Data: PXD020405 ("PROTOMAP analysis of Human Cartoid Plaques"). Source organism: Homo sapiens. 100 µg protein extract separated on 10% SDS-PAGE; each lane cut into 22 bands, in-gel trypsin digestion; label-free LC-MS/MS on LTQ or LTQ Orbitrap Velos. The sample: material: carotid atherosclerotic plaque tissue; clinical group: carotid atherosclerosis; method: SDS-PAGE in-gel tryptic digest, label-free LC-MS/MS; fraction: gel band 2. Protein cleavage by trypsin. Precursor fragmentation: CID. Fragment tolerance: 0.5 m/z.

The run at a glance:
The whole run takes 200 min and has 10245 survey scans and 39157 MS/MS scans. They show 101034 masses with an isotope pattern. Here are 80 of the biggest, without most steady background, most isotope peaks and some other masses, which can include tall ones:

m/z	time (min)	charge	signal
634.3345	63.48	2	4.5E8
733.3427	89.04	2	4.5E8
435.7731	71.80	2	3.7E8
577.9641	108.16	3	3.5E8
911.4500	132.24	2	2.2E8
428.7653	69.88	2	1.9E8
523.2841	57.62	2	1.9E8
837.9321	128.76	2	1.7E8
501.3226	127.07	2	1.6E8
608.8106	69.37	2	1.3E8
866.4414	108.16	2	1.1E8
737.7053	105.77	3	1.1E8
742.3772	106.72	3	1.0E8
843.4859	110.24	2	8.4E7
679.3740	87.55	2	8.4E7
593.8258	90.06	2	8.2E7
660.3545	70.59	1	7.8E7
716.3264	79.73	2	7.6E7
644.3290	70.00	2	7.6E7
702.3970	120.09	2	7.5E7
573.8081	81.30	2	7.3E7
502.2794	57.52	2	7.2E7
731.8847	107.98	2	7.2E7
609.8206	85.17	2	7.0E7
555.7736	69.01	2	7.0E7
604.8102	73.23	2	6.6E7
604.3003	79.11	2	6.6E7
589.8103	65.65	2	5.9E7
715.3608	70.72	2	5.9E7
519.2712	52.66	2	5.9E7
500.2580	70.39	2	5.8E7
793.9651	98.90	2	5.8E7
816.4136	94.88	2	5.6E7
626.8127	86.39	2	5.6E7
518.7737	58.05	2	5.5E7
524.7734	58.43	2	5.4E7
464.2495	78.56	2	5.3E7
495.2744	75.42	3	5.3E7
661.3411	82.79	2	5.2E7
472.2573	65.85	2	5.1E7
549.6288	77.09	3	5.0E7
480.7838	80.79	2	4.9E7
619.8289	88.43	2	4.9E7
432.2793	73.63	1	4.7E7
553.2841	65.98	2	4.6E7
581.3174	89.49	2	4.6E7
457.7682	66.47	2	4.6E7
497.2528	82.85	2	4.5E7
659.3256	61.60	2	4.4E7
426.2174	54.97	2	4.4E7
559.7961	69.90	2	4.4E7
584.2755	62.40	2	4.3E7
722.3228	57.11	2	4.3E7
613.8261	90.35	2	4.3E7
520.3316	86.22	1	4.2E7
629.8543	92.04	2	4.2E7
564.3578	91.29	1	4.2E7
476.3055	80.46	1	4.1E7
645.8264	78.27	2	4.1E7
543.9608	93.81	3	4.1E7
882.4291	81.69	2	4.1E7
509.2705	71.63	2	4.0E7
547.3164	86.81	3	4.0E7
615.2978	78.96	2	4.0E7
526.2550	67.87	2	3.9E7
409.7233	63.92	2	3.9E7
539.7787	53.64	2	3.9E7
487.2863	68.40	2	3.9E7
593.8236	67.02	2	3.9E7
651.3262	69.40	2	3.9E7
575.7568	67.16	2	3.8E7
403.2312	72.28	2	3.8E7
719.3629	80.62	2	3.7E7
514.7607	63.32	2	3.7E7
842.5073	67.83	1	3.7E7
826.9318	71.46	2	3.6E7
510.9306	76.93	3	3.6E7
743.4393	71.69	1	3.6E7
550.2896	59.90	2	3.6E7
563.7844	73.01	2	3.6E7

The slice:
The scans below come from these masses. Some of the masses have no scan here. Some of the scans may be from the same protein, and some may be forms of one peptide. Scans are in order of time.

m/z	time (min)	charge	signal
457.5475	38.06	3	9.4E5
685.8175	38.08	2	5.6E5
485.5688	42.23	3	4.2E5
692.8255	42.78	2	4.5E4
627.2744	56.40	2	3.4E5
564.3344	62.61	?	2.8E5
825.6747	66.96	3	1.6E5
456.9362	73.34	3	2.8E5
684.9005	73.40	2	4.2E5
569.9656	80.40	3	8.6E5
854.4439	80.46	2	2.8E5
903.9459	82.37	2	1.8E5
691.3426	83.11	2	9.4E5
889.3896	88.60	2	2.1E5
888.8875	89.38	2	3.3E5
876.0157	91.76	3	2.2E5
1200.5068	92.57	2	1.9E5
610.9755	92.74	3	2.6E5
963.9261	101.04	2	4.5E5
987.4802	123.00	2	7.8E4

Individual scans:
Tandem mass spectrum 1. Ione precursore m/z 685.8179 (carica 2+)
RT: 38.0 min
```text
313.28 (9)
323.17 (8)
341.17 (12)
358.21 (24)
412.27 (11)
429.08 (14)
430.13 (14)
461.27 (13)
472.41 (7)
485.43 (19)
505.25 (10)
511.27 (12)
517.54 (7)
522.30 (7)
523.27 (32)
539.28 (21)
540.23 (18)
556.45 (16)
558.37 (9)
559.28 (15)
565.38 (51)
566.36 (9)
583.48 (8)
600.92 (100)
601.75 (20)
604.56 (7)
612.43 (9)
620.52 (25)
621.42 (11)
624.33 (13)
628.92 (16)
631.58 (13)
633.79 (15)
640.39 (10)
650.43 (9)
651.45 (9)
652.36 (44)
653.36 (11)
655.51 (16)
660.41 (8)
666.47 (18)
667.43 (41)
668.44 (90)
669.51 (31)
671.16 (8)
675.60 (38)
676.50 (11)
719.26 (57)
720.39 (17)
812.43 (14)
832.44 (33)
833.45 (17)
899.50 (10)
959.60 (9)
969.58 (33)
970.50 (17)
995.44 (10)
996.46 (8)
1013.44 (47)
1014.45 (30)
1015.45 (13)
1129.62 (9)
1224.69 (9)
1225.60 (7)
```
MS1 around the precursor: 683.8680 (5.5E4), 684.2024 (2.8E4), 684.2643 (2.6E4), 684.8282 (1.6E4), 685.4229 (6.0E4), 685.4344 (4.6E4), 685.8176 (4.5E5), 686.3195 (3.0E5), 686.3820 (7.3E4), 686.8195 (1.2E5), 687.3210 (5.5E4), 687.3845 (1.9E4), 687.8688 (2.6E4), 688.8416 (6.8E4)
Match: GIAC[Carbamidomethyl]HIC[Carbamidomethyl]SNPNK
Confidence in the match: 0.99
Annotated peaks:
y10^2+: 600.92
y6: 719.26
y9^2+: 565.38
b9: 1013.44
b6: 652.36
y7: 832.44
y8: 969.58
b9 isotope: 1014.45
y3: 358.21
b5: 539.28
y8^2+: 485.43
y6 isotope: 720.39
y7 isotope: 833.45
y8 isotope: 970.50
y5: 559.28
b7: 812.43
a6: 624.33
a5: 511.27
y3-NH3: 341.17
b6 isotope: 653.36
b8: 899.50
b9-H2O: 995.44
b11: 1224.69
y9: 1129.62
b11 isotope: 1225.60
b5-NH3: 522.30
y4: 472.41

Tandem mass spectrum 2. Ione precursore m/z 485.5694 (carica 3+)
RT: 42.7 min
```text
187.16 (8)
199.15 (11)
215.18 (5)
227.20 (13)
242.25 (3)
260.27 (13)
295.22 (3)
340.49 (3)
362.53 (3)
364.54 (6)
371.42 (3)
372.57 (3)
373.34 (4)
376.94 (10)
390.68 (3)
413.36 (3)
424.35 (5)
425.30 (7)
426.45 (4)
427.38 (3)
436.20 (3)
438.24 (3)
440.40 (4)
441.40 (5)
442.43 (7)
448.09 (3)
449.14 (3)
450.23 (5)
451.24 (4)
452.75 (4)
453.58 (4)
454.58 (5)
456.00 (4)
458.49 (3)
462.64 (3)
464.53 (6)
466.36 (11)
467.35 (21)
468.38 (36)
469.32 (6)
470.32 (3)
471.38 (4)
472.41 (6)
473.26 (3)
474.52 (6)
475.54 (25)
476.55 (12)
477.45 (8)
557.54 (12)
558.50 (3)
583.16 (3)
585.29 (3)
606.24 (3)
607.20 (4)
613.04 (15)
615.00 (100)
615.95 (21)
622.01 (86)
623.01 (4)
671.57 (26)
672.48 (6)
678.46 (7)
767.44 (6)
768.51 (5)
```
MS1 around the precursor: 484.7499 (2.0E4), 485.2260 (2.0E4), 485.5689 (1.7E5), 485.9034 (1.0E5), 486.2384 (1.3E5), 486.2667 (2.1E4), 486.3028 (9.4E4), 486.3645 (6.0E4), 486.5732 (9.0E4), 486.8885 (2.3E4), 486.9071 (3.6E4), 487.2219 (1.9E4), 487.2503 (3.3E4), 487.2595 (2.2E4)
Match: [Gln->pyro-Glu]-QDM[Oxidation]TPGGGPGARRR
Confidence in the match: 0.30
Alternatives: something unlisted - 0.70
Annotated peaks:
y12^2+: 615.00
b2: 227.20
a2: 199.15

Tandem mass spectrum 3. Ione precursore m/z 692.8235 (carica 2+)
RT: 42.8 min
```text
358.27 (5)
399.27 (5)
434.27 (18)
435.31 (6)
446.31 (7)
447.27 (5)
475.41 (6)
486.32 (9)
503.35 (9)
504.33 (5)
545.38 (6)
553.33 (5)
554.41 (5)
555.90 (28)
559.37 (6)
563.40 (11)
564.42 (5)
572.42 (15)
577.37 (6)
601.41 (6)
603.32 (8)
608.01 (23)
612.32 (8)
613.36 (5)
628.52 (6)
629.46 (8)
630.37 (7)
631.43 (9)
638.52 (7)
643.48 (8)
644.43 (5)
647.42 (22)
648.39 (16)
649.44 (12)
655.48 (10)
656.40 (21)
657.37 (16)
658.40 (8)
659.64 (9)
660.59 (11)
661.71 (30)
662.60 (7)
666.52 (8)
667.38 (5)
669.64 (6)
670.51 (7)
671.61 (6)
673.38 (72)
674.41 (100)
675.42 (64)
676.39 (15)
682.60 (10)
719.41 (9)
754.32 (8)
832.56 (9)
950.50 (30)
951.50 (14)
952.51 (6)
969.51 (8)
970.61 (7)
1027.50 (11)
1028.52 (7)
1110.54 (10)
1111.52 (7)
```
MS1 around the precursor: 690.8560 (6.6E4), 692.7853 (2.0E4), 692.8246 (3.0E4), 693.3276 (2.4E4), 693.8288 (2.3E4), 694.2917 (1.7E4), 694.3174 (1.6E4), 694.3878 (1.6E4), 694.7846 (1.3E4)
Match: GIAC[Propionamide]HIC[Carbamidomethyl]SNPNK
Confidence in the match: 0.40
Alternatives: something unlisted - 0.60
Annotated peaks:
y10^2+: 608.01
y9^2+: 572.42
b9: 1027.50
y6: 719.41
y7: 832.56
b6: 666.52
y8: 969.51
b9 isotope: 1028.52
y5: 559.37
b5: 553.33
y3: 358.27

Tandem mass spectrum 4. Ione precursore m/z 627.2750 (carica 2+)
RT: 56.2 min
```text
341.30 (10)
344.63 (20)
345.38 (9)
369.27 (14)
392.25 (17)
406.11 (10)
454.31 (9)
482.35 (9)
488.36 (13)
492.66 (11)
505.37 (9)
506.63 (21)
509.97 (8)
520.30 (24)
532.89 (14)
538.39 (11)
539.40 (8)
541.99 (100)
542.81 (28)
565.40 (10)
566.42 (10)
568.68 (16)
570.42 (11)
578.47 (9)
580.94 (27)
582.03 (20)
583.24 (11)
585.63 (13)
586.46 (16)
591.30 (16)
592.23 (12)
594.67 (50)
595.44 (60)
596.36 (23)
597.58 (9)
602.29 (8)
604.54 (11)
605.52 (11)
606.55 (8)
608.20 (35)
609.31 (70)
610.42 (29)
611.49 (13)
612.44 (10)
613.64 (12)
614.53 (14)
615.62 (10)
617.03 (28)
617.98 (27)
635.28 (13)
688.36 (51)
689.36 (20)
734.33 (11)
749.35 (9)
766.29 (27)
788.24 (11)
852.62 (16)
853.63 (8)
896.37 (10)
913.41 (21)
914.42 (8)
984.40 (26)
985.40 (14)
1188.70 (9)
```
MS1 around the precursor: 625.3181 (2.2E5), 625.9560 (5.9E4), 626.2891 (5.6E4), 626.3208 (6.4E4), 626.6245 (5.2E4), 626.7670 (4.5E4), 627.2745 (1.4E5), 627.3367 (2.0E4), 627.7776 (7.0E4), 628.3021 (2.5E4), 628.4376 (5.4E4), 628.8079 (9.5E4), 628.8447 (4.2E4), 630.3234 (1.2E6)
Match: VAVAM[Oxidation]MDQGC[Carbamidomethyl]R
Confidence in the match: 0.98
Annotated peaks:
y6: 766.29
y8: 984.40
y4: 520.30
y7: 913.41
y3: 392.25
y8 isotope: 985.40
b5: 488.36
y5: 635.28
b7: 734.33
y7-NH3: 896.37
b4: 341.30
y6-NH3: 749.35
y7 isotope: 914.42

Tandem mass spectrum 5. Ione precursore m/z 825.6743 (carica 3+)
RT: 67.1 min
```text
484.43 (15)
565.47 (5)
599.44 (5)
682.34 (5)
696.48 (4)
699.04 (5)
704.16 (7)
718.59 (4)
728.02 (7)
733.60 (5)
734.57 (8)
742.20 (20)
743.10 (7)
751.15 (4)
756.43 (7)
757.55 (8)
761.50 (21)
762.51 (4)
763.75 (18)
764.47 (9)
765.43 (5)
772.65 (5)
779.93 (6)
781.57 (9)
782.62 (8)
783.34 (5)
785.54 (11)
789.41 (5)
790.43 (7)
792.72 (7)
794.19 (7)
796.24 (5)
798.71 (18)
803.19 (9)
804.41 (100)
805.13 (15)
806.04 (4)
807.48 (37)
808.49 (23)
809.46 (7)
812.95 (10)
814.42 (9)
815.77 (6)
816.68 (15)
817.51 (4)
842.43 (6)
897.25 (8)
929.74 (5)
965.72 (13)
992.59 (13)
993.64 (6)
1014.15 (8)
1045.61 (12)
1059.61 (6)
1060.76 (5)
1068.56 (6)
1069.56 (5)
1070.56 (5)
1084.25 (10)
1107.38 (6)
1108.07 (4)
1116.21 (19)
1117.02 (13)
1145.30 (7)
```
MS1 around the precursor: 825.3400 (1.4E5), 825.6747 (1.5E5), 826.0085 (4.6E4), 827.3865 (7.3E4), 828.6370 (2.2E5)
Match: GQAQC[Carbamidomethyl]HC[Carbamidomethyl]PENYHGDGM[Oxidation]VC[Carbamidomethyl]LPK selected as M+1
Confidence in the match: 0.90
Annotated peaks:
b13-H2O^2+: 761.50
b12^2+: 742.20
b19^2+: 1116.21
y19^3+: 763.75
y14^2+: 816.68
y9: 992.59
y16^2+: 965.72
y17^2+: 1045.61
b7: 842.43
y9 isotope: 993.64
b6: 682.34

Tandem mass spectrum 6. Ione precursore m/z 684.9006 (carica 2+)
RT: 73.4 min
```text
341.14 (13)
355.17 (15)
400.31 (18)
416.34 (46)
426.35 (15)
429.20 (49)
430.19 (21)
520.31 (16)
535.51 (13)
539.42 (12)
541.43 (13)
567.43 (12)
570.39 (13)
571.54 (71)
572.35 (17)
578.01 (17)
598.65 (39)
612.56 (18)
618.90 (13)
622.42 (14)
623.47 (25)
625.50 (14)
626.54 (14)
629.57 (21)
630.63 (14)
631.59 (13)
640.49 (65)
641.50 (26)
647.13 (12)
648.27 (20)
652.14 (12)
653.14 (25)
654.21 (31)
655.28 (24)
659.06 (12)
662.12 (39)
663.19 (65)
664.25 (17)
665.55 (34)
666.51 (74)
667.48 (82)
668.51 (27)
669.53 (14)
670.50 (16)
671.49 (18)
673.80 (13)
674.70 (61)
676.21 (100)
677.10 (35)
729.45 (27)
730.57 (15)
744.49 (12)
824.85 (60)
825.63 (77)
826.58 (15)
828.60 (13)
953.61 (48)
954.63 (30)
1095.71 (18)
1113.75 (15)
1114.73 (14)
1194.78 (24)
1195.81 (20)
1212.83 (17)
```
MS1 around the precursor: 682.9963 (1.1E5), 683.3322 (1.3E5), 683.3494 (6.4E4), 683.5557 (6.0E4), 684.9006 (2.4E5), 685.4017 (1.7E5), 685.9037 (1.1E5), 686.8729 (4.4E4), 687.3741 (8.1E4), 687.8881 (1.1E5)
Match: RVTALVPSEAAVR
Confidence in the match: 0.99
Annotated peaks:
parent-H2O^2+: 676.21
b6: 640.49
b9: 953.61
y4: 416.34
b9 isotope: 954.63
y7: 729.45
b6 isotope: 641.50
b6-NH3: 623.47
b12: 1194.78
b12 isotope: 1195.81
a4: 400.31
b11: 1095.71
y12: 1212.83
y7 isotope: 730.57
y11: 1113.75
b6-H2O: 622.42
b5: 541.43
y8: 828.60

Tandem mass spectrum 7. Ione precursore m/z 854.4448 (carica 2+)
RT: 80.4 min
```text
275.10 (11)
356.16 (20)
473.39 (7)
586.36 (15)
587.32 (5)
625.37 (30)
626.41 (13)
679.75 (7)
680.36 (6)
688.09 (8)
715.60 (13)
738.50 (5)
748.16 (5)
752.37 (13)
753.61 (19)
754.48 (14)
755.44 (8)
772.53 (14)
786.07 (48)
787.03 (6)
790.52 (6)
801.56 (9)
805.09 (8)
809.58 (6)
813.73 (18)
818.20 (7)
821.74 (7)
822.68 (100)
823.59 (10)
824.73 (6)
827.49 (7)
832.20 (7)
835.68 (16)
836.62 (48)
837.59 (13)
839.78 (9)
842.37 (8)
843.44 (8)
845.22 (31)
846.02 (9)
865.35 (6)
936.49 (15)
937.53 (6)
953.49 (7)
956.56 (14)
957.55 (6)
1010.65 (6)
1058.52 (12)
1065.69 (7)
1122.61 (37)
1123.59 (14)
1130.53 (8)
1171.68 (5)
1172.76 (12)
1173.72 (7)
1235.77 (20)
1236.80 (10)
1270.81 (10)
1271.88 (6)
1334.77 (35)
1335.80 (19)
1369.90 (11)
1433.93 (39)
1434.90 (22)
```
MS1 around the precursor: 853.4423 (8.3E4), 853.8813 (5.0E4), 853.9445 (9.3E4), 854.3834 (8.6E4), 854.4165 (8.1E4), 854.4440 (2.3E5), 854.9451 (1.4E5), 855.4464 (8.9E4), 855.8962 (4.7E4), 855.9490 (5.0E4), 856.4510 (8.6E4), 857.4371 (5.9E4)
Match: HHVVLGEALSM[Oxidation]ETLR
Confidence in the match: 0.99
Annotated peaks:
y14^2+: 786.07
y13: 1433.93
y10: 1122.61
y12: 1334.77
parent-H2O^2+: 845.22
b6-H2O: 625.37
y13 isotope: 1434.90
y11: 1235.77
b3-H2O: 356.16
y12 isotope: 1335.80
b5: 586.36
y8: 936.49
b7: 772.53
b9: 956.56
y10 isotope: 1123.59
y6: 752.37
b6-H2O isotope: 626.41
b2: 275.10
y11 isotope: 1236.80
y9: 1065.69
b4: 473.39
b9 isotope: 957.55
y8 isotope: 937.53
b5 isotope: 587.32

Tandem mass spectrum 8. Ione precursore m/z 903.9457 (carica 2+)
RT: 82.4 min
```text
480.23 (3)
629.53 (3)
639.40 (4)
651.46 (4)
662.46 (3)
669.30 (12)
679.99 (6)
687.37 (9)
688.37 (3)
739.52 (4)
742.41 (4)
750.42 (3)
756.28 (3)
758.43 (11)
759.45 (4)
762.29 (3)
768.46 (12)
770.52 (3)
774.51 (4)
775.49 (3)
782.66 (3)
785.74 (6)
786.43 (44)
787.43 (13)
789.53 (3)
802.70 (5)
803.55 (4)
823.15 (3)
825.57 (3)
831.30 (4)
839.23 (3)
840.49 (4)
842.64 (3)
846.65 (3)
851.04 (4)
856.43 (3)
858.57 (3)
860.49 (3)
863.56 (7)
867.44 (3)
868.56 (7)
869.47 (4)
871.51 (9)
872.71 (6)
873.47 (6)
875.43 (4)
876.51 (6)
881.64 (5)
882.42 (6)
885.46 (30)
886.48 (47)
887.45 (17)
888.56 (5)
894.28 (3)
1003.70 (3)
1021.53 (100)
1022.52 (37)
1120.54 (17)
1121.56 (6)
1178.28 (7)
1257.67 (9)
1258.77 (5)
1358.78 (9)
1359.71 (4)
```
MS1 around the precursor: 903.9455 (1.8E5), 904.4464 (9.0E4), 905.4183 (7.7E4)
Match: TTFVTHVPC[Propionamide]TSC[Carbamidomethyl]AAIK
Confidence in the match: 0.70
Alternatives: something unlisted - 0.30
Annotated peaks:
y9: 1021.53
b7: 786.43
y9 isotope: 1022.52
y10: 1120.54
b7 isotope: 787.43
b6-H2O: 669.30
b7-H2O: 768.46
a7: 758.43
y11: 1257.67
b6: 687.37
y12: 1358.78
y10 isotope: 1121.56
y11 isotope: 1258.77
y12 isotope: 1359.71
b6 isotope: 688.37
y7: 750.42

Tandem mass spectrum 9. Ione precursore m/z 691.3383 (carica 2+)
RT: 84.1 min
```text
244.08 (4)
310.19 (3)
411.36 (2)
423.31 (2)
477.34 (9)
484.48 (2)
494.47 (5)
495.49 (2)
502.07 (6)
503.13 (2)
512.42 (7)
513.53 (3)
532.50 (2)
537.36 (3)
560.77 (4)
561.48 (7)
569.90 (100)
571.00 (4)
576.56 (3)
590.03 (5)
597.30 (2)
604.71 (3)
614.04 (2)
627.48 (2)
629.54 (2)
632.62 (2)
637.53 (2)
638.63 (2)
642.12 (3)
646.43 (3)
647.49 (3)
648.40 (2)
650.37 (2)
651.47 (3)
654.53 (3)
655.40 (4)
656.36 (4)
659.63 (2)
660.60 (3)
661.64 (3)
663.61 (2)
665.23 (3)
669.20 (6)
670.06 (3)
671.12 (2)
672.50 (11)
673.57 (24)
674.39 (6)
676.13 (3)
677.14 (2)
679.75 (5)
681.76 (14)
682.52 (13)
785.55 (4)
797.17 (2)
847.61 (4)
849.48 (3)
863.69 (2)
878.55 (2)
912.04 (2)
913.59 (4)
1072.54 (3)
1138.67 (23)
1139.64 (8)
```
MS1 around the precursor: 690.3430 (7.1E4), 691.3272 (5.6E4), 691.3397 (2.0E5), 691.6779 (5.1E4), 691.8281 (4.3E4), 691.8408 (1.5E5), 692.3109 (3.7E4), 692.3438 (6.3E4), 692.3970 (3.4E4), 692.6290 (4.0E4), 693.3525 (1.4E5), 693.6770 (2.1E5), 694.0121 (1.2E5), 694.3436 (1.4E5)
Match: DQPQQTFNIYK
Confidence in the match: 0.90
Annotated peaks:
y9^2+: 569.90
y9: 1138.67
y9 isotope: 1139.64
y7: 913.59
b2: 244.08
y6: 785.55
b9: 1072.54
y4: 537.36
y2: 310.19
y3: 423.31
b5: 597.30

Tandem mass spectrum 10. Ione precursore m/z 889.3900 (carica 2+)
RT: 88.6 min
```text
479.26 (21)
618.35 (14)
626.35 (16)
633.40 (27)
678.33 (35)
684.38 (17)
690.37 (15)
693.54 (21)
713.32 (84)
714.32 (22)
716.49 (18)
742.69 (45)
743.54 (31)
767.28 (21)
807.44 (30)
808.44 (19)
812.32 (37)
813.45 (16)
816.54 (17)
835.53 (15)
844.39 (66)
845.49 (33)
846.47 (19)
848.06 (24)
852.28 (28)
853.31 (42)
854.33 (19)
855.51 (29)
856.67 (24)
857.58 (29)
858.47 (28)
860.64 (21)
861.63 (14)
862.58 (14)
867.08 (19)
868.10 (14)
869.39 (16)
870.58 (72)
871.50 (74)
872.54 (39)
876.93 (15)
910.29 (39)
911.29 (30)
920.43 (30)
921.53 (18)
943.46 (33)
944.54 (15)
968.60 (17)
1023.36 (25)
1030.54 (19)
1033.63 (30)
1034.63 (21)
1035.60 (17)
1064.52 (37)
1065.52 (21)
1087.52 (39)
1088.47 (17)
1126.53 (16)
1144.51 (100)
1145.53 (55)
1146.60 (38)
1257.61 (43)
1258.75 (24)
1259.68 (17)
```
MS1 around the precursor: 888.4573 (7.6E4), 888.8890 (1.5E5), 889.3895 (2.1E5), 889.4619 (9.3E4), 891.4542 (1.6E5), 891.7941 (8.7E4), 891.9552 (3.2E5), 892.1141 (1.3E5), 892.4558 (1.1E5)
Match: YEVQLGGSMVSM[Oxidation]SGC[Carbamidomethyl]R selected as M+1
Confidence in the match: 0.99
Annotated peaks:
y11: 1144.51
y6: 713.32
y11 isotope: 1145.53
y12: 1257.61
y10: 1087.52
y7: 812.32
b10: 1064.52
y8: 943.46
y15^2+: 807.44
b5: 633.40
y12 isotope: 1258.75
y6 isotope: 714.32
y13^2+: 693.54
y4: 479.26
b10 isotope: 1065.52
y9: 1030.54
b8-H2O: 816.54
y10 isotope: 1088.47
y5: 626.35
y7 isotope: 813.45
y11-H2O: 1126.53
y8 isotope: 944.54
b6: 690.37

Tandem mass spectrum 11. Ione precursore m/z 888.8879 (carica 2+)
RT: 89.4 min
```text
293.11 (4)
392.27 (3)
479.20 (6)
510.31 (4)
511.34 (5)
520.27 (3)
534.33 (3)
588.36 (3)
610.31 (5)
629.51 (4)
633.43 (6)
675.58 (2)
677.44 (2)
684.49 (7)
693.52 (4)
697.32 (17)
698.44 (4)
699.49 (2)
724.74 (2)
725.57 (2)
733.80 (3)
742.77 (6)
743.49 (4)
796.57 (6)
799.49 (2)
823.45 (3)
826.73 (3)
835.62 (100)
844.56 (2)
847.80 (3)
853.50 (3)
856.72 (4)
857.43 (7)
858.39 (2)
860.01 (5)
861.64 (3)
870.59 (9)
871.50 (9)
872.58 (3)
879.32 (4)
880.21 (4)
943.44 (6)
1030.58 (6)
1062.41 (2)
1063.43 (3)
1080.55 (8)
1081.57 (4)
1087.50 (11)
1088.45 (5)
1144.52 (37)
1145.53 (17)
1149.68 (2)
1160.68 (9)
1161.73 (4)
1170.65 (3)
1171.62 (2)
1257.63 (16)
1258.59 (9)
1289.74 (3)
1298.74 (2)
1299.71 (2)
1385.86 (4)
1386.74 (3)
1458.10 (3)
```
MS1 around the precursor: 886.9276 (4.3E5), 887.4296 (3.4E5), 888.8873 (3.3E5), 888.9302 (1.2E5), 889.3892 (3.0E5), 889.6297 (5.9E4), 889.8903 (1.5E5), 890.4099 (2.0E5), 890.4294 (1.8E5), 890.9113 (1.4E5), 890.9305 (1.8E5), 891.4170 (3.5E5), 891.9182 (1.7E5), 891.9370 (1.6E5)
Match: YEVQLGGSM[Oxidation]VSMSGC[Carbamidomethyl]R
Confidence in the match: 0.99
Annotated peaks:
y11: 1144.52
y11 isotope: 1145.53
y6: 697.32
y12: 1257.63
y10: 1087.50
y12 isotope: 1258.59
b10: 1080.55
y4: 479.20
b5: 633.43
y8: 943.44
y9: 1030.58
y10 isotope: 1088.45
y5: 610.31
y6 isotope: 698.44
b10 isotope: 1081.57
b2: 293.11
y12^2+: 629.51
b4: 520.27
b12: 1298.74
b12 isotope: 1299.71
b11-H2O: 1149.68

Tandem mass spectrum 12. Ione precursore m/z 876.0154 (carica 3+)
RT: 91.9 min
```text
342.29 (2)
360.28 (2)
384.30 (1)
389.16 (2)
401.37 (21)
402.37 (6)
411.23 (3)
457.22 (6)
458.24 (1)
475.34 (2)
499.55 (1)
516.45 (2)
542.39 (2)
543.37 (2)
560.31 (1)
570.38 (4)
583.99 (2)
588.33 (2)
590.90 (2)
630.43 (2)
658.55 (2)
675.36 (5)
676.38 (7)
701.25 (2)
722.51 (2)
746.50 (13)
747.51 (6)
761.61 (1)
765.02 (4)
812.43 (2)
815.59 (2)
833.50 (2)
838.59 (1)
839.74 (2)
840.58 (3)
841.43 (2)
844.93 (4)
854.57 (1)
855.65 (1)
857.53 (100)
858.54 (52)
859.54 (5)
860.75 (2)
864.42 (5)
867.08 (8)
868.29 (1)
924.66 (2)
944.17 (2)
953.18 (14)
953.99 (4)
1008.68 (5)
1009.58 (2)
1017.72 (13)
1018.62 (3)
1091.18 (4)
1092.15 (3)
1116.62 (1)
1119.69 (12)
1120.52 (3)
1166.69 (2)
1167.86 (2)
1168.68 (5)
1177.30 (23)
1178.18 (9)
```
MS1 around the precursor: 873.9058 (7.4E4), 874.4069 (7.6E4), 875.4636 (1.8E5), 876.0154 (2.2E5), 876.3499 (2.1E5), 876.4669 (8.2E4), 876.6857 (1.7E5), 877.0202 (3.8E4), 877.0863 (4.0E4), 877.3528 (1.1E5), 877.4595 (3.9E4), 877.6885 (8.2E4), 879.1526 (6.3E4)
Match: C[Carbamidomethyl]LDGFEGDGFSC[Propionamide]TPSNPC[Carbamidomethyl]SHPDR
Confidence in the match: 0.70
Alternatives: something unlisted - 0.30
Annotated peaks:
y21^2+: 1177.30
y17^2+: 953.18
y18^2+: 1017.72
y20^2+: 1119.69
y15^2+: 867.08
y19^2+: 1091.18
y13^2+: 765.02
y10: 1166.69
y10 isotope: 1167.86

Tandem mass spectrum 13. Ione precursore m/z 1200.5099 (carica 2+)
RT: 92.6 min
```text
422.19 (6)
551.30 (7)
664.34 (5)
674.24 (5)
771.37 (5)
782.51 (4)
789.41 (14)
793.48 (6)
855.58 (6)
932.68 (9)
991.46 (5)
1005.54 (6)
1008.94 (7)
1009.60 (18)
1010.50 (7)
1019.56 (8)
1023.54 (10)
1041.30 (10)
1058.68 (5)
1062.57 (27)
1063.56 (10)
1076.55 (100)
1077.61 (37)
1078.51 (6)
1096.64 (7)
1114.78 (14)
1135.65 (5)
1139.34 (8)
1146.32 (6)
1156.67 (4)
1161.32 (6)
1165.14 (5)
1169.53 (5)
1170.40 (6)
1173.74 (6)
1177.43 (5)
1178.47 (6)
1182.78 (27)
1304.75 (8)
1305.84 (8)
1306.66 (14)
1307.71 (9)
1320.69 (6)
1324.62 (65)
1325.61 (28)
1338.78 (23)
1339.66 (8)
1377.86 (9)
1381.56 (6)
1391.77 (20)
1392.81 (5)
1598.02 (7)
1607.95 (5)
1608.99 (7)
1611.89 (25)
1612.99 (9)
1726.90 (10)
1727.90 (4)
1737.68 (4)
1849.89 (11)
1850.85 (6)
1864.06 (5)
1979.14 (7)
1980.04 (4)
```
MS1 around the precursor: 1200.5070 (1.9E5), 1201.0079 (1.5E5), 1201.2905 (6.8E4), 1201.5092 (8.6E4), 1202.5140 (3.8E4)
Match: ATFGC[Carbamidomethyl]HDGYSLDGPEEIEC[Propionamide]TK
Confidence in the match: 0.75
Alternatives: something unlisted - 0.25
Annotated peaks:
y9: 1076.55
b12: 1324.62
y9 isotope: 1077.61
b12 isotope: 1325.61
y14: 1611.89
y12: 1391.77
b9: 1009.60
b7: 789.41
b12-H2O: 1306.66
y19^2+: 1114.78
b17: 1849.89
y15: 1726.90
y18^2+: 1041.30
y16^2+: 932.68
b12-H2O isotope: 1307.71
y14 isotope: 1612.99
y8: 1019.56
y11: 1304.75
y11 isotope: 1305.84
b9 isotope: 1010.50
y4: 551.30
b10: 1096.64
b17 isotope: 1850.85
b13: 1381.56
y6: 793.48
y3: 422.19
y10-H2O: 1173.74
y12 isotope: 1392.81
b15: 1607.95
b9-H2O: 991.46
b7-H2O: 771.37
y16: 1864.06
y5: 664.34
y20^2+: 1165.14
b6: 674.24
y9-H2O: 1058.68
y15 isotope: 1727.90

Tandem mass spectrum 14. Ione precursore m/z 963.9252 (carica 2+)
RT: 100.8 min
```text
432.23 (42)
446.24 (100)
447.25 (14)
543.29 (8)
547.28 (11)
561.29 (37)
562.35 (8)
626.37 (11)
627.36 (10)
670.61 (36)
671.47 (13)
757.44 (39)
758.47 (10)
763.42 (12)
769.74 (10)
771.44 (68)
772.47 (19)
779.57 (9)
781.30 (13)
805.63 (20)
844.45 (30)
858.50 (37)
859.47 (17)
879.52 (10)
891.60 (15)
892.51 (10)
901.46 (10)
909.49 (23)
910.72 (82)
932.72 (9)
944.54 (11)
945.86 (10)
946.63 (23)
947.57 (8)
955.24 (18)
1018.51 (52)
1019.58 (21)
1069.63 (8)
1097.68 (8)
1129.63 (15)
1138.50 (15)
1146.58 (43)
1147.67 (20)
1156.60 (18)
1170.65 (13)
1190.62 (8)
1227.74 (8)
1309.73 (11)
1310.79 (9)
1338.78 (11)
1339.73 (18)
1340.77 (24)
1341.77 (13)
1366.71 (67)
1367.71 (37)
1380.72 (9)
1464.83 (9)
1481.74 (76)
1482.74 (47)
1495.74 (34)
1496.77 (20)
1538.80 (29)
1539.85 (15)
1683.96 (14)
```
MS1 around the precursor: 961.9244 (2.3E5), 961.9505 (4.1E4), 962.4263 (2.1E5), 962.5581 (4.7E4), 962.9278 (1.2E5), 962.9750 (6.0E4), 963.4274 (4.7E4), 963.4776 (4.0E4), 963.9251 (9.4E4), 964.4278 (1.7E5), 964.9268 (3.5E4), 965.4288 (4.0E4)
Match: LGFAGDGYQC[Carbamidomethyl]SPIDPC[Propionamide]R
Confidence in the match: 0.70
Alternatives: something unlisted - 0.30
Annotated peaks:
y3 or b5: 446.24
y12 or b14: 1481.74
y6: 771.44
y11: 1366.71
y8: 1018.51
y9: 1146.58
y4: 561.29
y7: 858.50
y11 isotope: 1367.71
y13: 1538.80
b9: 909.49
y8 isotope: 1019.58
y9 isotope: 1147.67
y14^2+: 805.63
y6 isotope: 772.47
b11: 1156.60
parent-H2O^2+: 955.24
y7 isotope: 859.47
y13 isotope: 1539.85
b11-H2O: 1138.50
b8: 781.30
b8-H2O: 763.42
y10: 1309.73
y10 isotope: 1310.79
y4 isotope: 562.35
b10: 1069.63

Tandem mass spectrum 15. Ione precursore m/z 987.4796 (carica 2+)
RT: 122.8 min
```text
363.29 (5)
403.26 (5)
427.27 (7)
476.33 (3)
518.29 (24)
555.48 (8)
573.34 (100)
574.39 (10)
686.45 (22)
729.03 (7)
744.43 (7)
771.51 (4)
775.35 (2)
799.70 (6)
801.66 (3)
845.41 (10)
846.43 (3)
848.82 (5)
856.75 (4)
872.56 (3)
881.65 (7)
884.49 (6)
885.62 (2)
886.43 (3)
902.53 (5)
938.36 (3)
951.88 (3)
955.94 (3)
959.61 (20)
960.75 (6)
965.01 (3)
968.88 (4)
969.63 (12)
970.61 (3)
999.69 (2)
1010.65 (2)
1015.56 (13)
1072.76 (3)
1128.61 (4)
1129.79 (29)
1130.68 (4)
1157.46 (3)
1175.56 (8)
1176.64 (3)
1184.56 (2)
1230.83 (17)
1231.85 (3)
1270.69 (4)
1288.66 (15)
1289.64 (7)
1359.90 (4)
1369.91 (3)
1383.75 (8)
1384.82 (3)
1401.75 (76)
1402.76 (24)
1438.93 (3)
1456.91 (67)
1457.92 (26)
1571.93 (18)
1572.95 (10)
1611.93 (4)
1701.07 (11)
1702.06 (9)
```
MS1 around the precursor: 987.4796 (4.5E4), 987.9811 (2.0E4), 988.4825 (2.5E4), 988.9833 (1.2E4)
Match: C[Propionamide]VEDPETGLC[Carbamidomethyl]LLPLTDK
Confidence in the match: 0.70
Alternatives: something unlisted - 0.30
Annotated peaks:
y5: 573.34
b12: 1401.75
y13: 1456.91
y10: 1129.79
y13 isotope: 1457.92
b4: 518.29
b12 isotope: 1402.76
y6: 686.45
y8: 959.61
y14: 1571.93
y11: 1230.83
b11: 1288.66
b9: 1015.56
y15: 1701.07
y5 isotope: 574.39
y14 isotope: 1572.95
b7: 845.41
y15 isotope: 1702.06
b12-H2O: 1383.75
b10: 1175.56
y5-H2O: 555.48
y13^2+: 729.03
b6: 744.43
b11 isotope: 1289.64
y7: 799.70
y8 isotope: 960.75
b8-H2O: 884.49
b3: 403.26
b8: 902.53
y3: 363.29
b11-H2O: 1270.69
b14: 1611.93
y10 isotope: 1130.68
y12: 1359.90
y11 isotope: 1231.85
y13-H2O: 1438.93
b10 isotope: 1176.64
y9: 1072.76
b12-H2O isotope: 1384.82
y4: 476.33
b7 isotope: 846.43
b8-H2O isotope: 885.62

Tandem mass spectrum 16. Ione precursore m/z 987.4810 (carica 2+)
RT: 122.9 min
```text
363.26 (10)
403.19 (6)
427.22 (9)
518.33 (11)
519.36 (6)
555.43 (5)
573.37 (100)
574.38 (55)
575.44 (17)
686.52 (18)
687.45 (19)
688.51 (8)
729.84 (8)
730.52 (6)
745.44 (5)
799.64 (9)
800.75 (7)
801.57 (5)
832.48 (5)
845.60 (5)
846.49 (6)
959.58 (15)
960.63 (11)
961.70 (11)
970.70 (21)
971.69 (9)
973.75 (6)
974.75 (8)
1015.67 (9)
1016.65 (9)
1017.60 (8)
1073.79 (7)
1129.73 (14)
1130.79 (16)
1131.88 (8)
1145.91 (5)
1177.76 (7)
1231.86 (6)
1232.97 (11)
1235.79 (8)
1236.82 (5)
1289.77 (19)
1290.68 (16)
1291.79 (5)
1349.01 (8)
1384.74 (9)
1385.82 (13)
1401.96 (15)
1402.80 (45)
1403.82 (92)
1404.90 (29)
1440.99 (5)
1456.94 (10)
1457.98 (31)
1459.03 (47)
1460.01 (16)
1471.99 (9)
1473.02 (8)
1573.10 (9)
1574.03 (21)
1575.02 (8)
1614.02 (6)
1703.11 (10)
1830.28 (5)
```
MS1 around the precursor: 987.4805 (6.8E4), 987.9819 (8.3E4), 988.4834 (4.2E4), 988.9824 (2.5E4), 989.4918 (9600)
Match: C[Carbamidomethyl]VE[Methyl]DPETGLC[Carbamidomethyl]LLPLTDK
Confidence in the match: 0.75
Alternatives: C[Carbamidomethyl]VED[Methyl]PETGLC[Carbamidomethyl]LLPLTDK - 0.10; something unlisted - 0.15
Annotated peaks, assuming the first:
y5: 573.37
y6: 686.52
y8: 959.58
y10: 1129.73
b4: 518.33
y8 isotope: 960.63
y13: 1456.94
y3: 363.26
b9: 1015.67
y7: 799.64
b3: 403.19
y5-H2O: 555.43
b7: 845.60

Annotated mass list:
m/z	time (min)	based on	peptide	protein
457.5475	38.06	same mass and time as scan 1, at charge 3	GIAC[Carbamidomethyl]HIC[Carbamidomethyl]SNPNK	STAB1
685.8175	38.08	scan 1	GIAC[Carbamidomethyl]HIC[Carbamidomethyl]SNPNK	STAB1
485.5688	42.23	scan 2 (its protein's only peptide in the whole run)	[Gln->pyro-Glu]-QDM[Oxidation]TPGGGPGARRR (only a guess)	LRP10, if the peptide is right (rests on one peptide)
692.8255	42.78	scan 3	GIAC[Propionamide]HIC[Carbamidomethyl]SNPNK (only a guess)	STAB1, if the peptide is right
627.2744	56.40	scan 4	VAVAM[Oxidation]MDQGC[Carbamidomethyl]R	STAB1
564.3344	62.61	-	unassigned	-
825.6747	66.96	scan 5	GQAQC[Carbamidomethyl]HC[Carbamidomethyl]PENYHGDGM[Oxidation]VC[Carbamidomethyl]LPK selected as M+1	STAB1
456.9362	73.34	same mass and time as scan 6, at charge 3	RVTALVPSEAAVR	STAB1
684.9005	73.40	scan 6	RVTALVPSEAAVR	STAB1
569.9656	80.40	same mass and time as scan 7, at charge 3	HHVVLGEALSM[Oxidation]ETLR	STAB1
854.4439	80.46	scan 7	HHVVLGEALSM[Oxidation]ETLR	STAB1
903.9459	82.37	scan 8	TTFVTHVPC[Propionamide]TSC[Carbamidomethyl]AAIK (uncertain)	STAB1, if the peptide is right
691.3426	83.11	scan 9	DQPQQTFNIYK	STAB1
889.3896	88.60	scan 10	YEVQLGGSMVSM[Oxidation]SGC[Carbamidomethyl]R selected as M+1	STAB1
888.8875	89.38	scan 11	YEVQLGGSM[Oxidation]VSMSGC[Carbamidomethyl]R	STAB1
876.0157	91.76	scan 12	C[Carbamidomethyl]LDGFEGDGFSC[Propionamide]TPSNPC[Carbamidomethyl]SHPDR (uncertain)	STAB1, if the peptide is right
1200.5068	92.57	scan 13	ATFGC[Carbamidomethyl]HDGYSLDGPEEIEC[Propionamide]TK (uncertain)	APOH, if the peptide is right
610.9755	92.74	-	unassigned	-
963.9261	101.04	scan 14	LGFAGDGYQC[Carbamidomethyl]SPIDPC[Propionamide]R (uncertain)	STAB1, if the peptide is right
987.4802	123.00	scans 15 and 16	C[Carbamidomethyl]VE[Methyl]DPETGLC[Carbamidomethyl]LLPLTDK (site uncertain)	PLEC

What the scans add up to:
- Scans 1, 4, 5, 6, 7, 9, 10 and 11: 7 peptides of Stabilin-1 (STAB1, Q9NY15). These scans cover residues 73-88, 253-273, 378-388, 467-477, 764-775, 1020-1032 and 1189-1203 of its 2570 residues. Scans 3, 8, 12 and 14 may belong here too.